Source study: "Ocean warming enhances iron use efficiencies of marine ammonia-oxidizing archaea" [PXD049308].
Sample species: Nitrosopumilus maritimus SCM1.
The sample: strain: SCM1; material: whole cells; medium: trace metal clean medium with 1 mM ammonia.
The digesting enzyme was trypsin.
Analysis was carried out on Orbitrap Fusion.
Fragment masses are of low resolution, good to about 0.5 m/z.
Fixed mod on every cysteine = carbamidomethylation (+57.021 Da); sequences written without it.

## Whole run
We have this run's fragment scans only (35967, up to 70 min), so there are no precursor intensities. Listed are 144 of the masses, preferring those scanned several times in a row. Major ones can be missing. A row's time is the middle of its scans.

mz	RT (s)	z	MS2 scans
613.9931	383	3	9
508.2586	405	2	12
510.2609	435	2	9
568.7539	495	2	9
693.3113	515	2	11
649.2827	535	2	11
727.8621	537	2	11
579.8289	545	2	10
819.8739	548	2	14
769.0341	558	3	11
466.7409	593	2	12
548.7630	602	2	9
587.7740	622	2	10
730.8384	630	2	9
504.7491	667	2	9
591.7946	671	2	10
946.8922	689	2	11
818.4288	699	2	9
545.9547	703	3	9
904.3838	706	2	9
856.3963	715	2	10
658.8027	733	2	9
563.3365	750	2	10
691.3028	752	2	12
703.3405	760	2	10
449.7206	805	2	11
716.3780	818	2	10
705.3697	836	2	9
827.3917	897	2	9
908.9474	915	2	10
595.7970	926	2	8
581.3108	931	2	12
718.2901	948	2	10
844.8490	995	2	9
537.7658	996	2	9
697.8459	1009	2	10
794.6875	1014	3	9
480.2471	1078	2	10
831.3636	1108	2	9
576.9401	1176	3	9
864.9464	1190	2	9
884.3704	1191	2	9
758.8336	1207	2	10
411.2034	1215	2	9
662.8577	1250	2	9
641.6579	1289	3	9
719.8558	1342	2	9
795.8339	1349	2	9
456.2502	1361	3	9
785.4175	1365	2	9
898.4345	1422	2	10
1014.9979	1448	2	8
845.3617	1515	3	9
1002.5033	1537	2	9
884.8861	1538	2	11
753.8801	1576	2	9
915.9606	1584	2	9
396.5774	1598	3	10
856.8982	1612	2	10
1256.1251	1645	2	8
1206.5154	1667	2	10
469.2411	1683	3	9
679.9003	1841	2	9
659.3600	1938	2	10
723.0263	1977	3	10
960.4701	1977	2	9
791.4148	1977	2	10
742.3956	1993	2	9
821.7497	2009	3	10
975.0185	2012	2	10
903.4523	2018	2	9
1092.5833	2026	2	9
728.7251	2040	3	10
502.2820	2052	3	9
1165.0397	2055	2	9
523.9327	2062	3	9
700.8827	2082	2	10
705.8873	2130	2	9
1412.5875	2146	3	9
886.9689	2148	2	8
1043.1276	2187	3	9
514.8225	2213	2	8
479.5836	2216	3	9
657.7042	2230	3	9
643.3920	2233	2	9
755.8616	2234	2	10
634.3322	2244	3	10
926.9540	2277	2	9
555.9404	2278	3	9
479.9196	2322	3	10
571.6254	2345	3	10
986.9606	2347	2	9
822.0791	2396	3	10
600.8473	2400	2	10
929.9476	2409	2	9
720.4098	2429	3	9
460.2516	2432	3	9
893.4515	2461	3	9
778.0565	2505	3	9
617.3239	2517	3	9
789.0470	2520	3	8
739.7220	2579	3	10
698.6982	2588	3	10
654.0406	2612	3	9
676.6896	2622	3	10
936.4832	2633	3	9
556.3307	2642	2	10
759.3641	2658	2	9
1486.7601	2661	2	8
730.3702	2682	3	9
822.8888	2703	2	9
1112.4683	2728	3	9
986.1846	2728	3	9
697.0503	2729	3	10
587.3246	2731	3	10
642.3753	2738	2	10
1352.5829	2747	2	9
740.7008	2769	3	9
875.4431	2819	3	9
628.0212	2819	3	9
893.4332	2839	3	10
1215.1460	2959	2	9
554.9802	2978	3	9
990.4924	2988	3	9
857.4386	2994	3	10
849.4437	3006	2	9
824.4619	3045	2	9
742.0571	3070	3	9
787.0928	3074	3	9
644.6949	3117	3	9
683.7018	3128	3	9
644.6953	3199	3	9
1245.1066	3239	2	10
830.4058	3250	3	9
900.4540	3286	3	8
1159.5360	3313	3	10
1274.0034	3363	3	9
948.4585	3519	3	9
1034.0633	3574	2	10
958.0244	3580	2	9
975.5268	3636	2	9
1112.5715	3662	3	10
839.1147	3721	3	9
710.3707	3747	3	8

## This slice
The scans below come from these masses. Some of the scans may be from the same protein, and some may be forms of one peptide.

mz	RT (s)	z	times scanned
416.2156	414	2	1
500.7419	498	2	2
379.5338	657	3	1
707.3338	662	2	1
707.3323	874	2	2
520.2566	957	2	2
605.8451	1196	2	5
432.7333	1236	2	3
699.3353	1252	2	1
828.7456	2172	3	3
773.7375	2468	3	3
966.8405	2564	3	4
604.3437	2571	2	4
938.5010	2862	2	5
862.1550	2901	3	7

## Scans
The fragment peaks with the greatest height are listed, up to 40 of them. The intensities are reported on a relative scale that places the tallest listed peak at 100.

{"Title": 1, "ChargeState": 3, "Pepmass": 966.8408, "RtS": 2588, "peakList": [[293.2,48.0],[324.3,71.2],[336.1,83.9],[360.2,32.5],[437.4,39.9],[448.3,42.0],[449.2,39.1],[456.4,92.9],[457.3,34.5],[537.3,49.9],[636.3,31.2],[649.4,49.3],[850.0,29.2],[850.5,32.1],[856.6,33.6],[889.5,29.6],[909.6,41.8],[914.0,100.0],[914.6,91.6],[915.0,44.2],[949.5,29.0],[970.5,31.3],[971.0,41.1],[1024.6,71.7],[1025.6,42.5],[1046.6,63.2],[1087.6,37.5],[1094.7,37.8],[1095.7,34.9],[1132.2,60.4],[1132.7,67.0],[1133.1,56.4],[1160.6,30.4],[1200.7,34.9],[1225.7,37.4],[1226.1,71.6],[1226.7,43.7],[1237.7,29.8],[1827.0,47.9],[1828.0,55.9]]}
Proposed peptides:
1) YEEDVPILIPGVNDEQVELIETQKK [90%]
Peak assignments: y9 = 1087.6, y16 = 1827.0, y16 2+ = 914.0, y17 2+ = 971.0, y20 2+ = 1132.2, b2 = 293.2, b4 = 537.3, b5 = 636.3, b11 = 1226.7, y16 M+1 = 1828.0

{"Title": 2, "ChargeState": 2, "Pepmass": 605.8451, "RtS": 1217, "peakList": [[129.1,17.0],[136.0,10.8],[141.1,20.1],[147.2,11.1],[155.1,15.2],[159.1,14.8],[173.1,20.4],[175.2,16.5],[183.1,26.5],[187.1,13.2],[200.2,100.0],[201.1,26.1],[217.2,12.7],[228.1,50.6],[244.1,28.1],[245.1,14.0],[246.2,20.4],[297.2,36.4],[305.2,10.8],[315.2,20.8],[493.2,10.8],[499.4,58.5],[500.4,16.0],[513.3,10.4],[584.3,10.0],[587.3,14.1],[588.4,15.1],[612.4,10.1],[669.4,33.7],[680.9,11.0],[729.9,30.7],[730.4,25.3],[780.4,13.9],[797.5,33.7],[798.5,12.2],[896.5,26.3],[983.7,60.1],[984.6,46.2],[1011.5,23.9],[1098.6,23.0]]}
Proposed peptides:
1) NISVQGLPSAPK [99%]
Peak assignments: y1 = 147.2, y2 = 244.1, y5 = 499.4, y6 = 612.4, y7 = 669.4, y8 = 797.5, y10 = 983.7, b2 = 228.1, y1-H2O = 129.1, y8-NH3 = 780.4, a2 = 200.2, b3-H2O or y3-H2O = 297.2, y3 or b3 = 315.2, y9 or b9 = 896.5, y5 M+1 = 500.4, y8 M+1 = 798.5, y10 M+1 = 984.6

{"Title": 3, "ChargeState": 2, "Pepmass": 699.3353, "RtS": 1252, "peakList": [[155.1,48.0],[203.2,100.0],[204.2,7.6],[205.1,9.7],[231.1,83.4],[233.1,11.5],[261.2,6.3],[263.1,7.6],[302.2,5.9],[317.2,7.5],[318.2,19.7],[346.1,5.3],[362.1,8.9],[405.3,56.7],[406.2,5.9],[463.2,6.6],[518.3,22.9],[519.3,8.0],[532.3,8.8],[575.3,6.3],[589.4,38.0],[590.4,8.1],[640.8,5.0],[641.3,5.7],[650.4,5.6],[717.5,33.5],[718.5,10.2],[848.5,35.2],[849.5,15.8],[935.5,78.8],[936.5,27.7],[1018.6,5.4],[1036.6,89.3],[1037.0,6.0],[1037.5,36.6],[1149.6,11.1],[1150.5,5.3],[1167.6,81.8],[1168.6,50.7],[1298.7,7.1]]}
Proposed peptides:
1) VMMTSMQAISGGGK [99%]
Peak assignments: y2 = 204.2, y3 = 261.2, y4 = 318.2, y5 = 405.3, y6 = 518.3, y7 = 589.4, y8 = 717.5, y9 = 848.5, y10 = 935.5, y11 = 1036.6, y12 = 1167.6, y13 = 1298.7, b2 = 231.1, b3 = 362.1, b4 = 463.2, y11-H2O = 1018.6, y12-H2O = 1149.6, y12-H2O 2+ = 575.3, y13-H2O 2+ = 640.8, b5-H2O = 532.3, a2 = 203.2, y5 M+1 = 406.2, y6 M+1 = 519.3, y7 M+1 = 590.4, y8 M+1 = 718.5, y9 M+1 = 849.5, y10 M+1 = 936.5, y12 M+1 = 1168.6

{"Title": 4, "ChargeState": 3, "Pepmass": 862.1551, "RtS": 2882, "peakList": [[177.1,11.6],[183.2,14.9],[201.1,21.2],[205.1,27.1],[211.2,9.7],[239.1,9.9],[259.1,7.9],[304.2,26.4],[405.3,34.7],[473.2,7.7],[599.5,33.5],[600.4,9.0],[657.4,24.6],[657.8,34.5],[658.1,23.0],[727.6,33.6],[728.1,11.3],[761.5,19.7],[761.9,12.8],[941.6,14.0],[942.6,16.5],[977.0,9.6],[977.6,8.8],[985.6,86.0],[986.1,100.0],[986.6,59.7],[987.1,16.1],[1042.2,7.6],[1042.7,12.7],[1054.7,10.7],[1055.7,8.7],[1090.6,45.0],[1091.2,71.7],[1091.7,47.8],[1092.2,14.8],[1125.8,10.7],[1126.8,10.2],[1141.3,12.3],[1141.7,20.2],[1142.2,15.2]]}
Proposed peptides:
1) GFVTPLPNCTTTGLAITLKPLLEK [90%]
Peak assignments: y5 = 599.5, y6 = 727.6, y8 = 941.6, y9 = 1054.7, y10 = 1125.8, y18 2+ = 985.6, y18 3+ = 657.8, y20 2+ = 1090.6, y21 2+ = 1141.3, y21 3+ = 761.5, b2 = 205.1, b3 = 304.2, b4 = 405.3, y2-NH3 = 259.1, a2 = 177.1, y5 M+1 = 600.4, y9 M+1 = 1055.7

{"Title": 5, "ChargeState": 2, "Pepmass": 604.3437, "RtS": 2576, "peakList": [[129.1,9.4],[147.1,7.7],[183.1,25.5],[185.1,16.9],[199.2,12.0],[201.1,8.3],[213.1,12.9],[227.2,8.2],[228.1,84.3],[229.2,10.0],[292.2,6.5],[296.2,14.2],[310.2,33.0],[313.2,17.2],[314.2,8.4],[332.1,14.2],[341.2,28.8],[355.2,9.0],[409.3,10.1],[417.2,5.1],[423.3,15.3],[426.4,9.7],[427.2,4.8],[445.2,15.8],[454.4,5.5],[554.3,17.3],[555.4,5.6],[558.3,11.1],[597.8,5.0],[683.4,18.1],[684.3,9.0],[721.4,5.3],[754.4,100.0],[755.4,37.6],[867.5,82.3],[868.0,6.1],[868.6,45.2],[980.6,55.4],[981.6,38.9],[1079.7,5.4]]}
Proposed peptides:
1) GAVLLAEMLYK [99%]
Peak assignments: y1 = 147.1, y2 = 310.2, y3 = 423.3, y4 = 554.3, y5 = 683.4, y6 = 754.4, y7 = 867.5, y8 = 980.6, y9 = 1079.7, b2 = 129.1, b3 = 228.1, b4 = 341.2, b5 = 454.4, y2-H2O = 292.2, a4 = 313.2, a5 = 426.4, y4 M+1 = 555.4, y5 M+1 = 684.3, y6 M+1 = 755.4, y8 M+1 = 981.6

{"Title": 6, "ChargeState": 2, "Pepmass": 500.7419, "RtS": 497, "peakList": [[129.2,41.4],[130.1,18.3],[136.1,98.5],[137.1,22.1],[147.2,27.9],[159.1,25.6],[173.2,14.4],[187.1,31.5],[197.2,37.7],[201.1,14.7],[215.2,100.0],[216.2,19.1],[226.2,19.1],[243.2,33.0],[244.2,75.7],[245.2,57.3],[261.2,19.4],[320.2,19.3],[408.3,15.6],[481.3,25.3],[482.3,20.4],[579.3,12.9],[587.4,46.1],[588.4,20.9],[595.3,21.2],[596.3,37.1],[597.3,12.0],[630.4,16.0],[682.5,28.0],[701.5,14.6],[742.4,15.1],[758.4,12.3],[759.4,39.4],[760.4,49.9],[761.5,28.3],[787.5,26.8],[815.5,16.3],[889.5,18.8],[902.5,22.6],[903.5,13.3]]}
Proposed peptides:
1) ELYNGYNK [98%]
Peak assignments: y1 = 147.2, y2 = 261.2, y4 = 481.3, y5 = 595.3, y6 = 758.4, b2 = 243.2, y1-H2O = 129.2, y2-NH3 = 244.2, b2-NH3 = 226.2, a2 = 215.2, Imm-Y = 136.1

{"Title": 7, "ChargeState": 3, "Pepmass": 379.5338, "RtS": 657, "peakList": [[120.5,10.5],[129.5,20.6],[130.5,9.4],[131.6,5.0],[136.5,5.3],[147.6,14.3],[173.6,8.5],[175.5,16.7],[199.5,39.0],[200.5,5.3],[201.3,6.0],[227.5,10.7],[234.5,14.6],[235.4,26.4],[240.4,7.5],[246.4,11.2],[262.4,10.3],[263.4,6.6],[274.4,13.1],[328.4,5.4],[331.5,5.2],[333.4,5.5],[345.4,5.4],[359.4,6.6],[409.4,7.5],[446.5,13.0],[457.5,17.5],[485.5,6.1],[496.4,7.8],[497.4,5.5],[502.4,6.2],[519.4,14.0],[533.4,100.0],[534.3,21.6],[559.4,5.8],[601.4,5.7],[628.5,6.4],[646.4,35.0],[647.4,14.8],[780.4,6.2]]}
Proposed peptides:
1) VEKEELFDK [98%]
Peak assignments: y2 = 262.4, y3 = 409.4, y6 = 780.4, y8 2+ = 519.4, a2 = 201.3, Imm-F = 120.5

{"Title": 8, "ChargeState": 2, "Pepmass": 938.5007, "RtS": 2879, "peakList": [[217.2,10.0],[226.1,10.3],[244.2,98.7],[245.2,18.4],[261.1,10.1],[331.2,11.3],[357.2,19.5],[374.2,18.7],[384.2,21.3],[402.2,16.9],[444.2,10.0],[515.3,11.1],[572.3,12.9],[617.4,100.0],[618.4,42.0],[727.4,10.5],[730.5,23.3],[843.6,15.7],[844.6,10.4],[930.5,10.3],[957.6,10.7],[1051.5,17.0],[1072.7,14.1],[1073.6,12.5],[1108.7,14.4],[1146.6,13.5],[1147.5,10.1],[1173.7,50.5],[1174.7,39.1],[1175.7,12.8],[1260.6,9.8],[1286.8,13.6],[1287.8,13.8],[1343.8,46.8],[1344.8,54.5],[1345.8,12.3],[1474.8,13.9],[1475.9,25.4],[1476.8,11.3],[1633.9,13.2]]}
Proposed peptides:
1) SGVSAMGITDNILPYIPK [99%]
Peak assignments: y3 = 357.2, y5 = 617.4, y6 = 730.5, y7 = 843.6, y8 = 957.6, y9 = 1072.7, y10 = 1173.7, y11 = 1286.8, y12 = 1343.8, y13 = 1474.8, b4 = 331.2, b5 = 402.2, b12 = 1146.6, b3-H2O = 226.1, b5-H2O = 384.2, b6-H2O = 515.3, b7-H2O = 572.3, a5 = 374.2, y2 or b3 = 244.2, y5 M+1 = 618.4, y7 M+1 = 844.6, b12 M+1 = 1147.5, y10 M+1 = 1174.7, y11 M+1 = 1287.8

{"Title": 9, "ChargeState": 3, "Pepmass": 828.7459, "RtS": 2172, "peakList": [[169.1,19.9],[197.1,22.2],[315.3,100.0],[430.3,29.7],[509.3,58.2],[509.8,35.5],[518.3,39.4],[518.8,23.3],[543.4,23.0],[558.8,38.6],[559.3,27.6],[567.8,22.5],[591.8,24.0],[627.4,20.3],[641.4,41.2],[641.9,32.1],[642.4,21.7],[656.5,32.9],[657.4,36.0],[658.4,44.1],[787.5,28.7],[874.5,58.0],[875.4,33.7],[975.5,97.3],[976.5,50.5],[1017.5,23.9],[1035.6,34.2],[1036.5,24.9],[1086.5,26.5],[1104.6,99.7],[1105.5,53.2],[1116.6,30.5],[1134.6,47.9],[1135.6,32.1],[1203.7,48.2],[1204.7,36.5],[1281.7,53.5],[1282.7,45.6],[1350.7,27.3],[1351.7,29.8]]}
Proposed peptides:
1) VPVIDGHTESVFVETSEDIDPAK [99%]
Peak assignments: y3 = 315.3, y4 = 430.3, y5 = 543.4, y6 = 658.4, y7 = 787.5, y8 = 874.5, y9 = 975.5, y10 = 1104.6, y11 = 1203.7, y12 = 1350.7, b2 = 197.1, b10 = 1035.6, b10 2+ = 518.3, b11 = 1134.6, b11 2+ = 567.8, b12 = 1281.7, b12 2+ = 641.4, b10-H2O = 1017.5, b11-H2O = 1116.6, b11-H2O 2+ = 558.8, a2 = 169.1, y8 M+1 = 875.4, y9 M+1 = 976.5, b10 M+1 = 1036.5, y10 M+1 = 1105.5, b11 M+1 = 1135.6, y11 M+1 = 1204.7, b12 M+1 = 1282.7

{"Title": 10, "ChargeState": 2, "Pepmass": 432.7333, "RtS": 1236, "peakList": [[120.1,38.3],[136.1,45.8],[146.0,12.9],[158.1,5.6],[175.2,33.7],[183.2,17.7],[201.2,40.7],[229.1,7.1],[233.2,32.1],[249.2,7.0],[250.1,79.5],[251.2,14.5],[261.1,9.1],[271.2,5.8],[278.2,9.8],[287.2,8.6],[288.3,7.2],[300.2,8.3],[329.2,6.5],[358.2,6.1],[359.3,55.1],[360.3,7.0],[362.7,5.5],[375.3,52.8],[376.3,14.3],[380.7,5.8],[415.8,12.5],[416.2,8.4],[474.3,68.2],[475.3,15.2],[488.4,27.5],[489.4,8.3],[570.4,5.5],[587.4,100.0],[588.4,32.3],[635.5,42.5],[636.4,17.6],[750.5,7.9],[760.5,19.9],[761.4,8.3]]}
Proposed peptides:
1) NYLDAIR [99%]
Peak assignments: y1 = 175.2, y2 = 288.3, y3 = 359.3, y4 = 474.3, y5 = 587.4, y6 = 750.5, b2 = 278.2, y1-NH3 = 158.1, y2-NH3 = 271.2, y5-NH3 = 570.4, b2-NH3 = 261.1, a2 = 250.1, Imm-Y = 136.1, y3 M+1 = 360.3, y4 M+1 = 475.3, y5 M+1 = 588.4

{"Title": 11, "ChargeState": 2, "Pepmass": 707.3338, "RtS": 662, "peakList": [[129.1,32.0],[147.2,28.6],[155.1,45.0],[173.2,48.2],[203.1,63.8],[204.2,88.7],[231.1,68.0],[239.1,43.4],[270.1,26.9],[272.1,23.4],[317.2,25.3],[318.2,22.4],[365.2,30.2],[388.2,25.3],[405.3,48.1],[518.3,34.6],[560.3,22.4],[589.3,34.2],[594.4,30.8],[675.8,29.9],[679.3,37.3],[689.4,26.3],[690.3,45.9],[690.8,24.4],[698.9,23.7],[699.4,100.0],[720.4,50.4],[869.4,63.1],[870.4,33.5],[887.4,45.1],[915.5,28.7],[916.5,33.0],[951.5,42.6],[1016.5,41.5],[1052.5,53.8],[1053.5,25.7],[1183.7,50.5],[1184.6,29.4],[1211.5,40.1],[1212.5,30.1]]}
Relative to scan 3, the neutral mass is about 16.00 Da heavier. Recurring here: scan 3's b2, y2, y4, y5, y6 and y7. Shifted by that mass: that scan's y10 to 951.5, y11 to 1052.5, y12 to 1183.7.
Proposed peptides:
1) VMMTSM[+15.9949]QAISGGGK [99%]
Peak assignments: y1 = 147.2, y2 = 204.2, y4 = 318.2, y5 = 405.3, y6 = 518.3, y7 = 589.3, y10 = 951.5, y11 = 1052.5, y12 = 1183.7, b2 = 231.1, y1-H2O = 129.1, y5-NH3 = 388.2, b6-H2O = 679.3, a2 = 203.1, y11 M+1 = 1053.5, y12 M+1 = 1184.6

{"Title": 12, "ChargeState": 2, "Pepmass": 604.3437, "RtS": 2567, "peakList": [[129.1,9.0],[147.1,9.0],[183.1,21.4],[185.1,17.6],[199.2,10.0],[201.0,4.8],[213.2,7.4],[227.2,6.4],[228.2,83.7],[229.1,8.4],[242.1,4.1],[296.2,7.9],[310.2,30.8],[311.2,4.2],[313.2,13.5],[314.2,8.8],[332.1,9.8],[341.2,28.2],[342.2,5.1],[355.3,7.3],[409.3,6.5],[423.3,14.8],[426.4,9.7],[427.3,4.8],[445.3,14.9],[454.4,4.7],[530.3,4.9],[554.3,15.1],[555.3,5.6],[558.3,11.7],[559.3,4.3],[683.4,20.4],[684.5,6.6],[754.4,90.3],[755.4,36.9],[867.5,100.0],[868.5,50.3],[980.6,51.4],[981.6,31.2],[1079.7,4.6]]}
Same precursor as scan 5 and at about the same time. The peaks in common include scan 5's y2, y3, y4, y5, y6, y7, y8 and y9.
Proposed peptides:
1) GAVLLAEMLYK [99%]
Peak assignments: y1 = 147.1, y2 = 310.2, y3 = 423.3, y4 = 554.3, y5 = 683.4, y6 = 754.4, y7 = 867.5, y8 = 980.6, y9 = 1079.7, b2 = 129.1, b3 = 228.2, b4 = 341.2, b5 = 454.4, a4 = 313.2, a5 = 426.4, y4 M+1 = 555.3, y5 M+1 = 684.5, y6 M+1 = 755.4, y7 M+1 = 868.5, y8 M+1 = 981.6

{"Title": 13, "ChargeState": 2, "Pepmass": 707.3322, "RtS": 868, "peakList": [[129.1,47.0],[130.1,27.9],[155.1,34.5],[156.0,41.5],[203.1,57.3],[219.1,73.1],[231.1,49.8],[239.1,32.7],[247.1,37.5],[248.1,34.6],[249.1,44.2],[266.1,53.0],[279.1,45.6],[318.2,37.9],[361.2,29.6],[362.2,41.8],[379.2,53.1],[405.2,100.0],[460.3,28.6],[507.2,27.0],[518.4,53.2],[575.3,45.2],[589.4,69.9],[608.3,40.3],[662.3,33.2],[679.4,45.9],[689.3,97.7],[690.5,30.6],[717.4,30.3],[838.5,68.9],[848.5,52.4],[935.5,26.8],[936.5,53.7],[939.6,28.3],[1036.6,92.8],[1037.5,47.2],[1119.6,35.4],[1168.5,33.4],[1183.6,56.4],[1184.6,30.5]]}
The same precursor as scan 11, but 3 min later. A modification may sit on another residue here, which would move the fragments between the two sites. Recurring here: that scan's b2, y4, y5, y6, y7 and y12.
Proposed peptides:
1) VMM[+15.9949]TSMQAISGGGK [85%]
2) VM[+15.9949]MTSMQAISGGGK [10%]
These differ only in where the modification sits.
Peak assignments (top candidate): y4 = 318.2, y5 = 405.2, y6 = 518.4, y7 = 589.4, y8 = 717.4, y9 = 848.5, y10 = 935.5, y11 = 1036.6, y12 = 1183.6, b2 = 231.1, y1-H2O = 129.1, b3-NH3 = 361.2, b6-H2O = 679.4, a2 = 203.1, y11 M+1 = 1037.5, y12 M+1 = 1184.6

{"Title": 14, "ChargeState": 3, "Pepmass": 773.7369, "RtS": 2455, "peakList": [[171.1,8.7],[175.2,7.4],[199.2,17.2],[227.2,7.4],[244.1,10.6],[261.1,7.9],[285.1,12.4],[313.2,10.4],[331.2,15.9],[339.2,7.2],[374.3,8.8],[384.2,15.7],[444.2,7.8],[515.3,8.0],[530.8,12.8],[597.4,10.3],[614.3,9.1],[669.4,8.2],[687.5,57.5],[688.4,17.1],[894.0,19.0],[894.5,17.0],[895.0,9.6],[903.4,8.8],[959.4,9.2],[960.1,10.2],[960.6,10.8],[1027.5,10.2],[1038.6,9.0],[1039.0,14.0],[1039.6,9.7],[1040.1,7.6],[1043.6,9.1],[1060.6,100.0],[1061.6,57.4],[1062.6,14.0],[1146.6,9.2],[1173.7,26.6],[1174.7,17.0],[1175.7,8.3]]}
Relative to scan 8, this peptide measures about 443.20 Da heavier. Recurring here: that scan's b4 and b12. Shifted by that mass: scan 8's y5 to 1060.6 (y9 here), y6 to 1173.7 (y10 here).
Proposed peptides:
1) SGVSAMGITDNILPYIPKEEGK [90%]
Peak assignments: y6 = 687.5, y9 = 1060.6, y9 2+ = 530.8, y10 = 1173.7, y16 2+ = 894.0, y17 2+ = 959.4, y19 2+ = 1039.0, b3 = 244.1, b4 = 331.2, b12 = 1146.6, y4-H2O = 444.2, y6-H2O = 669.4, y9-NH3 = 1043.6, b3-NH3 = 227.2, b4-H2O = 313.2, b5-H2O = 384.2, b6-H2O = 515.3, a5 = 374.3, y6 M+1 = 688.4, y9 M+1 = 1061.6, y10 M+1 = 1174.7

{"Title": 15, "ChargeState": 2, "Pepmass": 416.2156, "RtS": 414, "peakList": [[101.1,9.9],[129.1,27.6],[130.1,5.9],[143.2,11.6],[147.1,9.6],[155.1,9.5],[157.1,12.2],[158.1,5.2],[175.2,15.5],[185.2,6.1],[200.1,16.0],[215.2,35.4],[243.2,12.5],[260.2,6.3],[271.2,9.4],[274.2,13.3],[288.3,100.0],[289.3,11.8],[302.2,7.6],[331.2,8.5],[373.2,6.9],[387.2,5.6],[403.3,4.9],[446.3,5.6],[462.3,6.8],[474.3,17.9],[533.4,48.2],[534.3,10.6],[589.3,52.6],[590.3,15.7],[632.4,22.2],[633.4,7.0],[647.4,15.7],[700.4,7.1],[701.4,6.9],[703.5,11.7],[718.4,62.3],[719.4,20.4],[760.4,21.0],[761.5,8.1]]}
Proposed peptides:
1) IEDADIR [99%]
Peak assignments: y1 = 175.2, y2 = 288.3, y3 = 403.3, y4 = 474.3, y5 = 589.3, y6 = 718.4, b2 = 243.2, y1-H2O = 157.1, y2-NH3 = 271.2, y6-H2O = 700.4, a2 = 215.2, y5 M+1 = 590.3, y6 M+1 = 719.4

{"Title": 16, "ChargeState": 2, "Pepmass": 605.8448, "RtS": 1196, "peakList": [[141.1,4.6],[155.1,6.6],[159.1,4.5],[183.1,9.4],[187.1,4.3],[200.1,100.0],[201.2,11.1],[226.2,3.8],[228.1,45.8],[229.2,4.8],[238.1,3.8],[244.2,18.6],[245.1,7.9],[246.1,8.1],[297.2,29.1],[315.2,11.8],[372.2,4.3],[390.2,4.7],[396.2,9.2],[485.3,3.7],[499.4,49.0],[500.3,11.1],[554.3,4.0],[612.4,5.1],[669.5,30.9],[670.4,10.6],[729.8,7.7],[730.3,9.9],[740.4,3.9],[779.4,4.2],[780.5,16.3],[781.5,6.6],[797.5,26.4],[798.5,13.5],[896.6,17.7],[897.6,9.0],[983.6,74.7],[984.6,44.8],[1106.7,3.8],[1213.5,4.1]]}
Same precursor as scan 2 and at about the same time. Recurring here: scan 2's b2, y2, y5, y6, y7, y8 and y10.
Proposed peptides:
1) NISVQGLPSAPK [99%]
Peak assignments: y2 = 244.2, y5 = 499.4, y6 = 612.4, y7 = 669.5, y8 = 797.5, y9 = 896.6, y10 = 983.6, b2 = 228.1, y2-H2O = 226.2, y8-H2O = 779.4, y8-NH3 = 780.5, y8-H2O 2+ = 390.2, b3-H2O = 297.2, b4-H2O = 396.2, a2 = 200.1, b3 or y3 = 315.2, y5 M+1 = 500.3, y7 M+1 = 670.4, y8 M+1 = 798.5, y9 M+1 = 897.6, y10 M+1 = 984.6

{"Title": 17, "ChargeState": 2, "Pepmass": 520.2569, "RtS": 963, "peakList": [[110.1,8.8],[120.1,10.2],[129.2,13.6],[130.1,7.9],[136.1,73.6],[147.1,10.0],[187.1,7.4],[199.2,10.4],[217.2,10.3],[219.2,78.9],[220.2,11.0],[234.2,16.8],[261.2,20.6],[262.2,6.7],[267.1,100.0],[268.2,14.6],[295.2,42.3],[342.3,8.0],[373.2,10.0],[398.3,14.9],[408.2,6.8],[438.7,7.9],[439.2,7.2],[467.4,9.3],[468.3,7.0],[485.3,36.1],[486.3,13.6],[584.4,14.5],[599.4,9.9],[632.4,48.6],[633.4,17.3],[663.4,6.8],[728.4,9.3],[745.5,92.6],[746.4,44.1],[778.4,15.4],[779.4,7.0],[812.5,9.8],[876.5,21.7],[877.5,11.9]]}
Proposed peptides:
1) YMLFSHNK [99%]
Peak assignments: y1 = 147.1, y2 = 261.2, y3 = 398.3, y4 = 485.3, y5 = 632.4, y6 = 745.5, y6 2+ = 373.2, y7 = 876.5, b2 = 295.2, b3 = 408.2, b6 = 779.4, y1-H2O = 129.2, y4-H2O = 467.4, y4-H2O 2+ = 234.2, y6-NH3 = 728.4, a2 = 267.1, Imm-H = 110.1, Imm-F = 120.1, y4 M+1 = 486.3, y5 M+1 = 633.4, y6 M+1 = 746.4, y7 M+1 = 877.5

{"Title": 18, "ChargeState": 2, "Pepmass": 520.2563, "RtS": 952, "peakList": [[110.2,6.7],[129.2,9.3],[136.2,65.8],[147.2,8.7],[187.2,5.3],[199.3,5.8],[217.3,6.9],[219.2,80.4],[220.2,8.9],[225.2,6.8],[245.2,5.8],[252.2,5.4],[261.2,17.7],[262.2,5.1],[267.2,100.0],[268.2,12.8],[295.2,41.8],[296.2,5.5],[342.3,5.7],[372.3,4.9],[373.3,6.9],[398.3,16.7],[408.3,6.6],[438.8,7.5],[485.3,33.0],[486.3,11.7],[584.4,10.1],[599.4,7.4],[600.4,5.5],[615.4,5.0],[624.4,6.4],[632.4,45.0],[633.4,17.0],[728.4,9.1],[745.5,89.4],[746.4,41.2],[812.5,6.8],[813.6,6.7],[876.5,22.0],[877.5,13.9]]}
Same precursor as scan 17 and at about the same time. The peaks in common include scan 17's y1, y2, y3, y4, y5, y6, y6 2+ and y7.
Proposed peptides:
1) YMLFSHNK [99%]
Peak assignments: y1 = 147.2, y2 = 261.2, y3 = 398.3, y4 = 485.3, y5 = 632.4, y6 = 745.5, y6 2+ = 373.3, y7 = 876.5, b2 = 295.2, b3 = 408.3, y1-H2O = 129.2, y5-NH3 = 615.4, y6-NH3 = 728.4, b5-H2O = 624.4, a2 = 267.2, Imm-H = 110.2, y4 M+1 = 486.3, y5 M+1 = 633.4, y6 M+1 = 746.4, y7 M+1 = 877.5

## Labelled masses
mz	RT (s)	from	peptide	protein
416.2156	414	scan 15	IEDADIR	aspartate-semialdehyde dehydrogenase (A9A604)
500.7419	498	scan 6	ELYNGYNK	aspartate-semialdehyde dehydrogenase (A9A604)
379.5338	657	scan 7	VEKEELFDK	aspartate-semialdehyde dehydrogenase (A9A604)
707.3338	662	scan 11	VMMTSM[+15.9949]QAISGGGK	aspartate-semialdehyde dehydrogenase (A9A604)
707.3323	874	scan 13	VMM[+15.9949]TSMQAISGGGK (site uncertain)	aspartate-semialdehyde dehydrogenase (A9A604)
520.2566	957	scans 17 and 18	YMLFSHNK	aspartate-semialdehyde dehydrogenase (A9A604)
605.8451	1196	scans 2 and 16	NISVQGLPSAPK	aspartate-semialdehyde dehydrogenase (A9A604)
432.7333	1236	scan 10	NYLDAIR	aspartate-semialdehyde dehydrogenase (A9A604)
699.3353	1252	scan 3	VMMTSMQAISGGGK	aspartate-semialdehyde dehydrogenase (A9A604)
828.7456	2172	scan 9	VPVIDGHTESVFVETSEDIDPAK	aspartate-semialdehyde dehydrogenase (A9A604)
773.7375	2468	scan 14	SGVSAMGITDNILPYIPKEEGK	aspartate-semialdehyde dehydrogenase (A9A604)
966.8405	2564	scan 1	YEEDVPILIPGVNDEQVELIETQKK	aspartate-semialdehyde dehydrogenase (A9A604)
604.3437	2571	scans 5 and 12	GAVLLAEMLYK	aspartate-semialdehyde dehydrogenase (A9A604)
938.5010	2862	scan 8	SGVSAMGITDNILPYIPK	aspartate-semialdehyde dehydrogenase (A9A604)
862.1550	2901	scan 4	GFVTPLPNCTTTGLAITLKPLLEK	aspartate-semialdehyde dehydrogenase (A9A604)

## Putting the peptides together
- Scans 1, 2, 3, 4, 5, 6, 7, 8, 9, 10, 11, 12, 13, 14, 15, 16, 17 and 18: 13 peptides of aspartate-semialdehyde dehydrogenase (Nmar_1586, A9A604). These scans cover residues 44-50, 118-142, 148-171, 177-212, 229-235, 243-265, 268-287, 318-326, 330-337 and 344-354 of its 358 residues.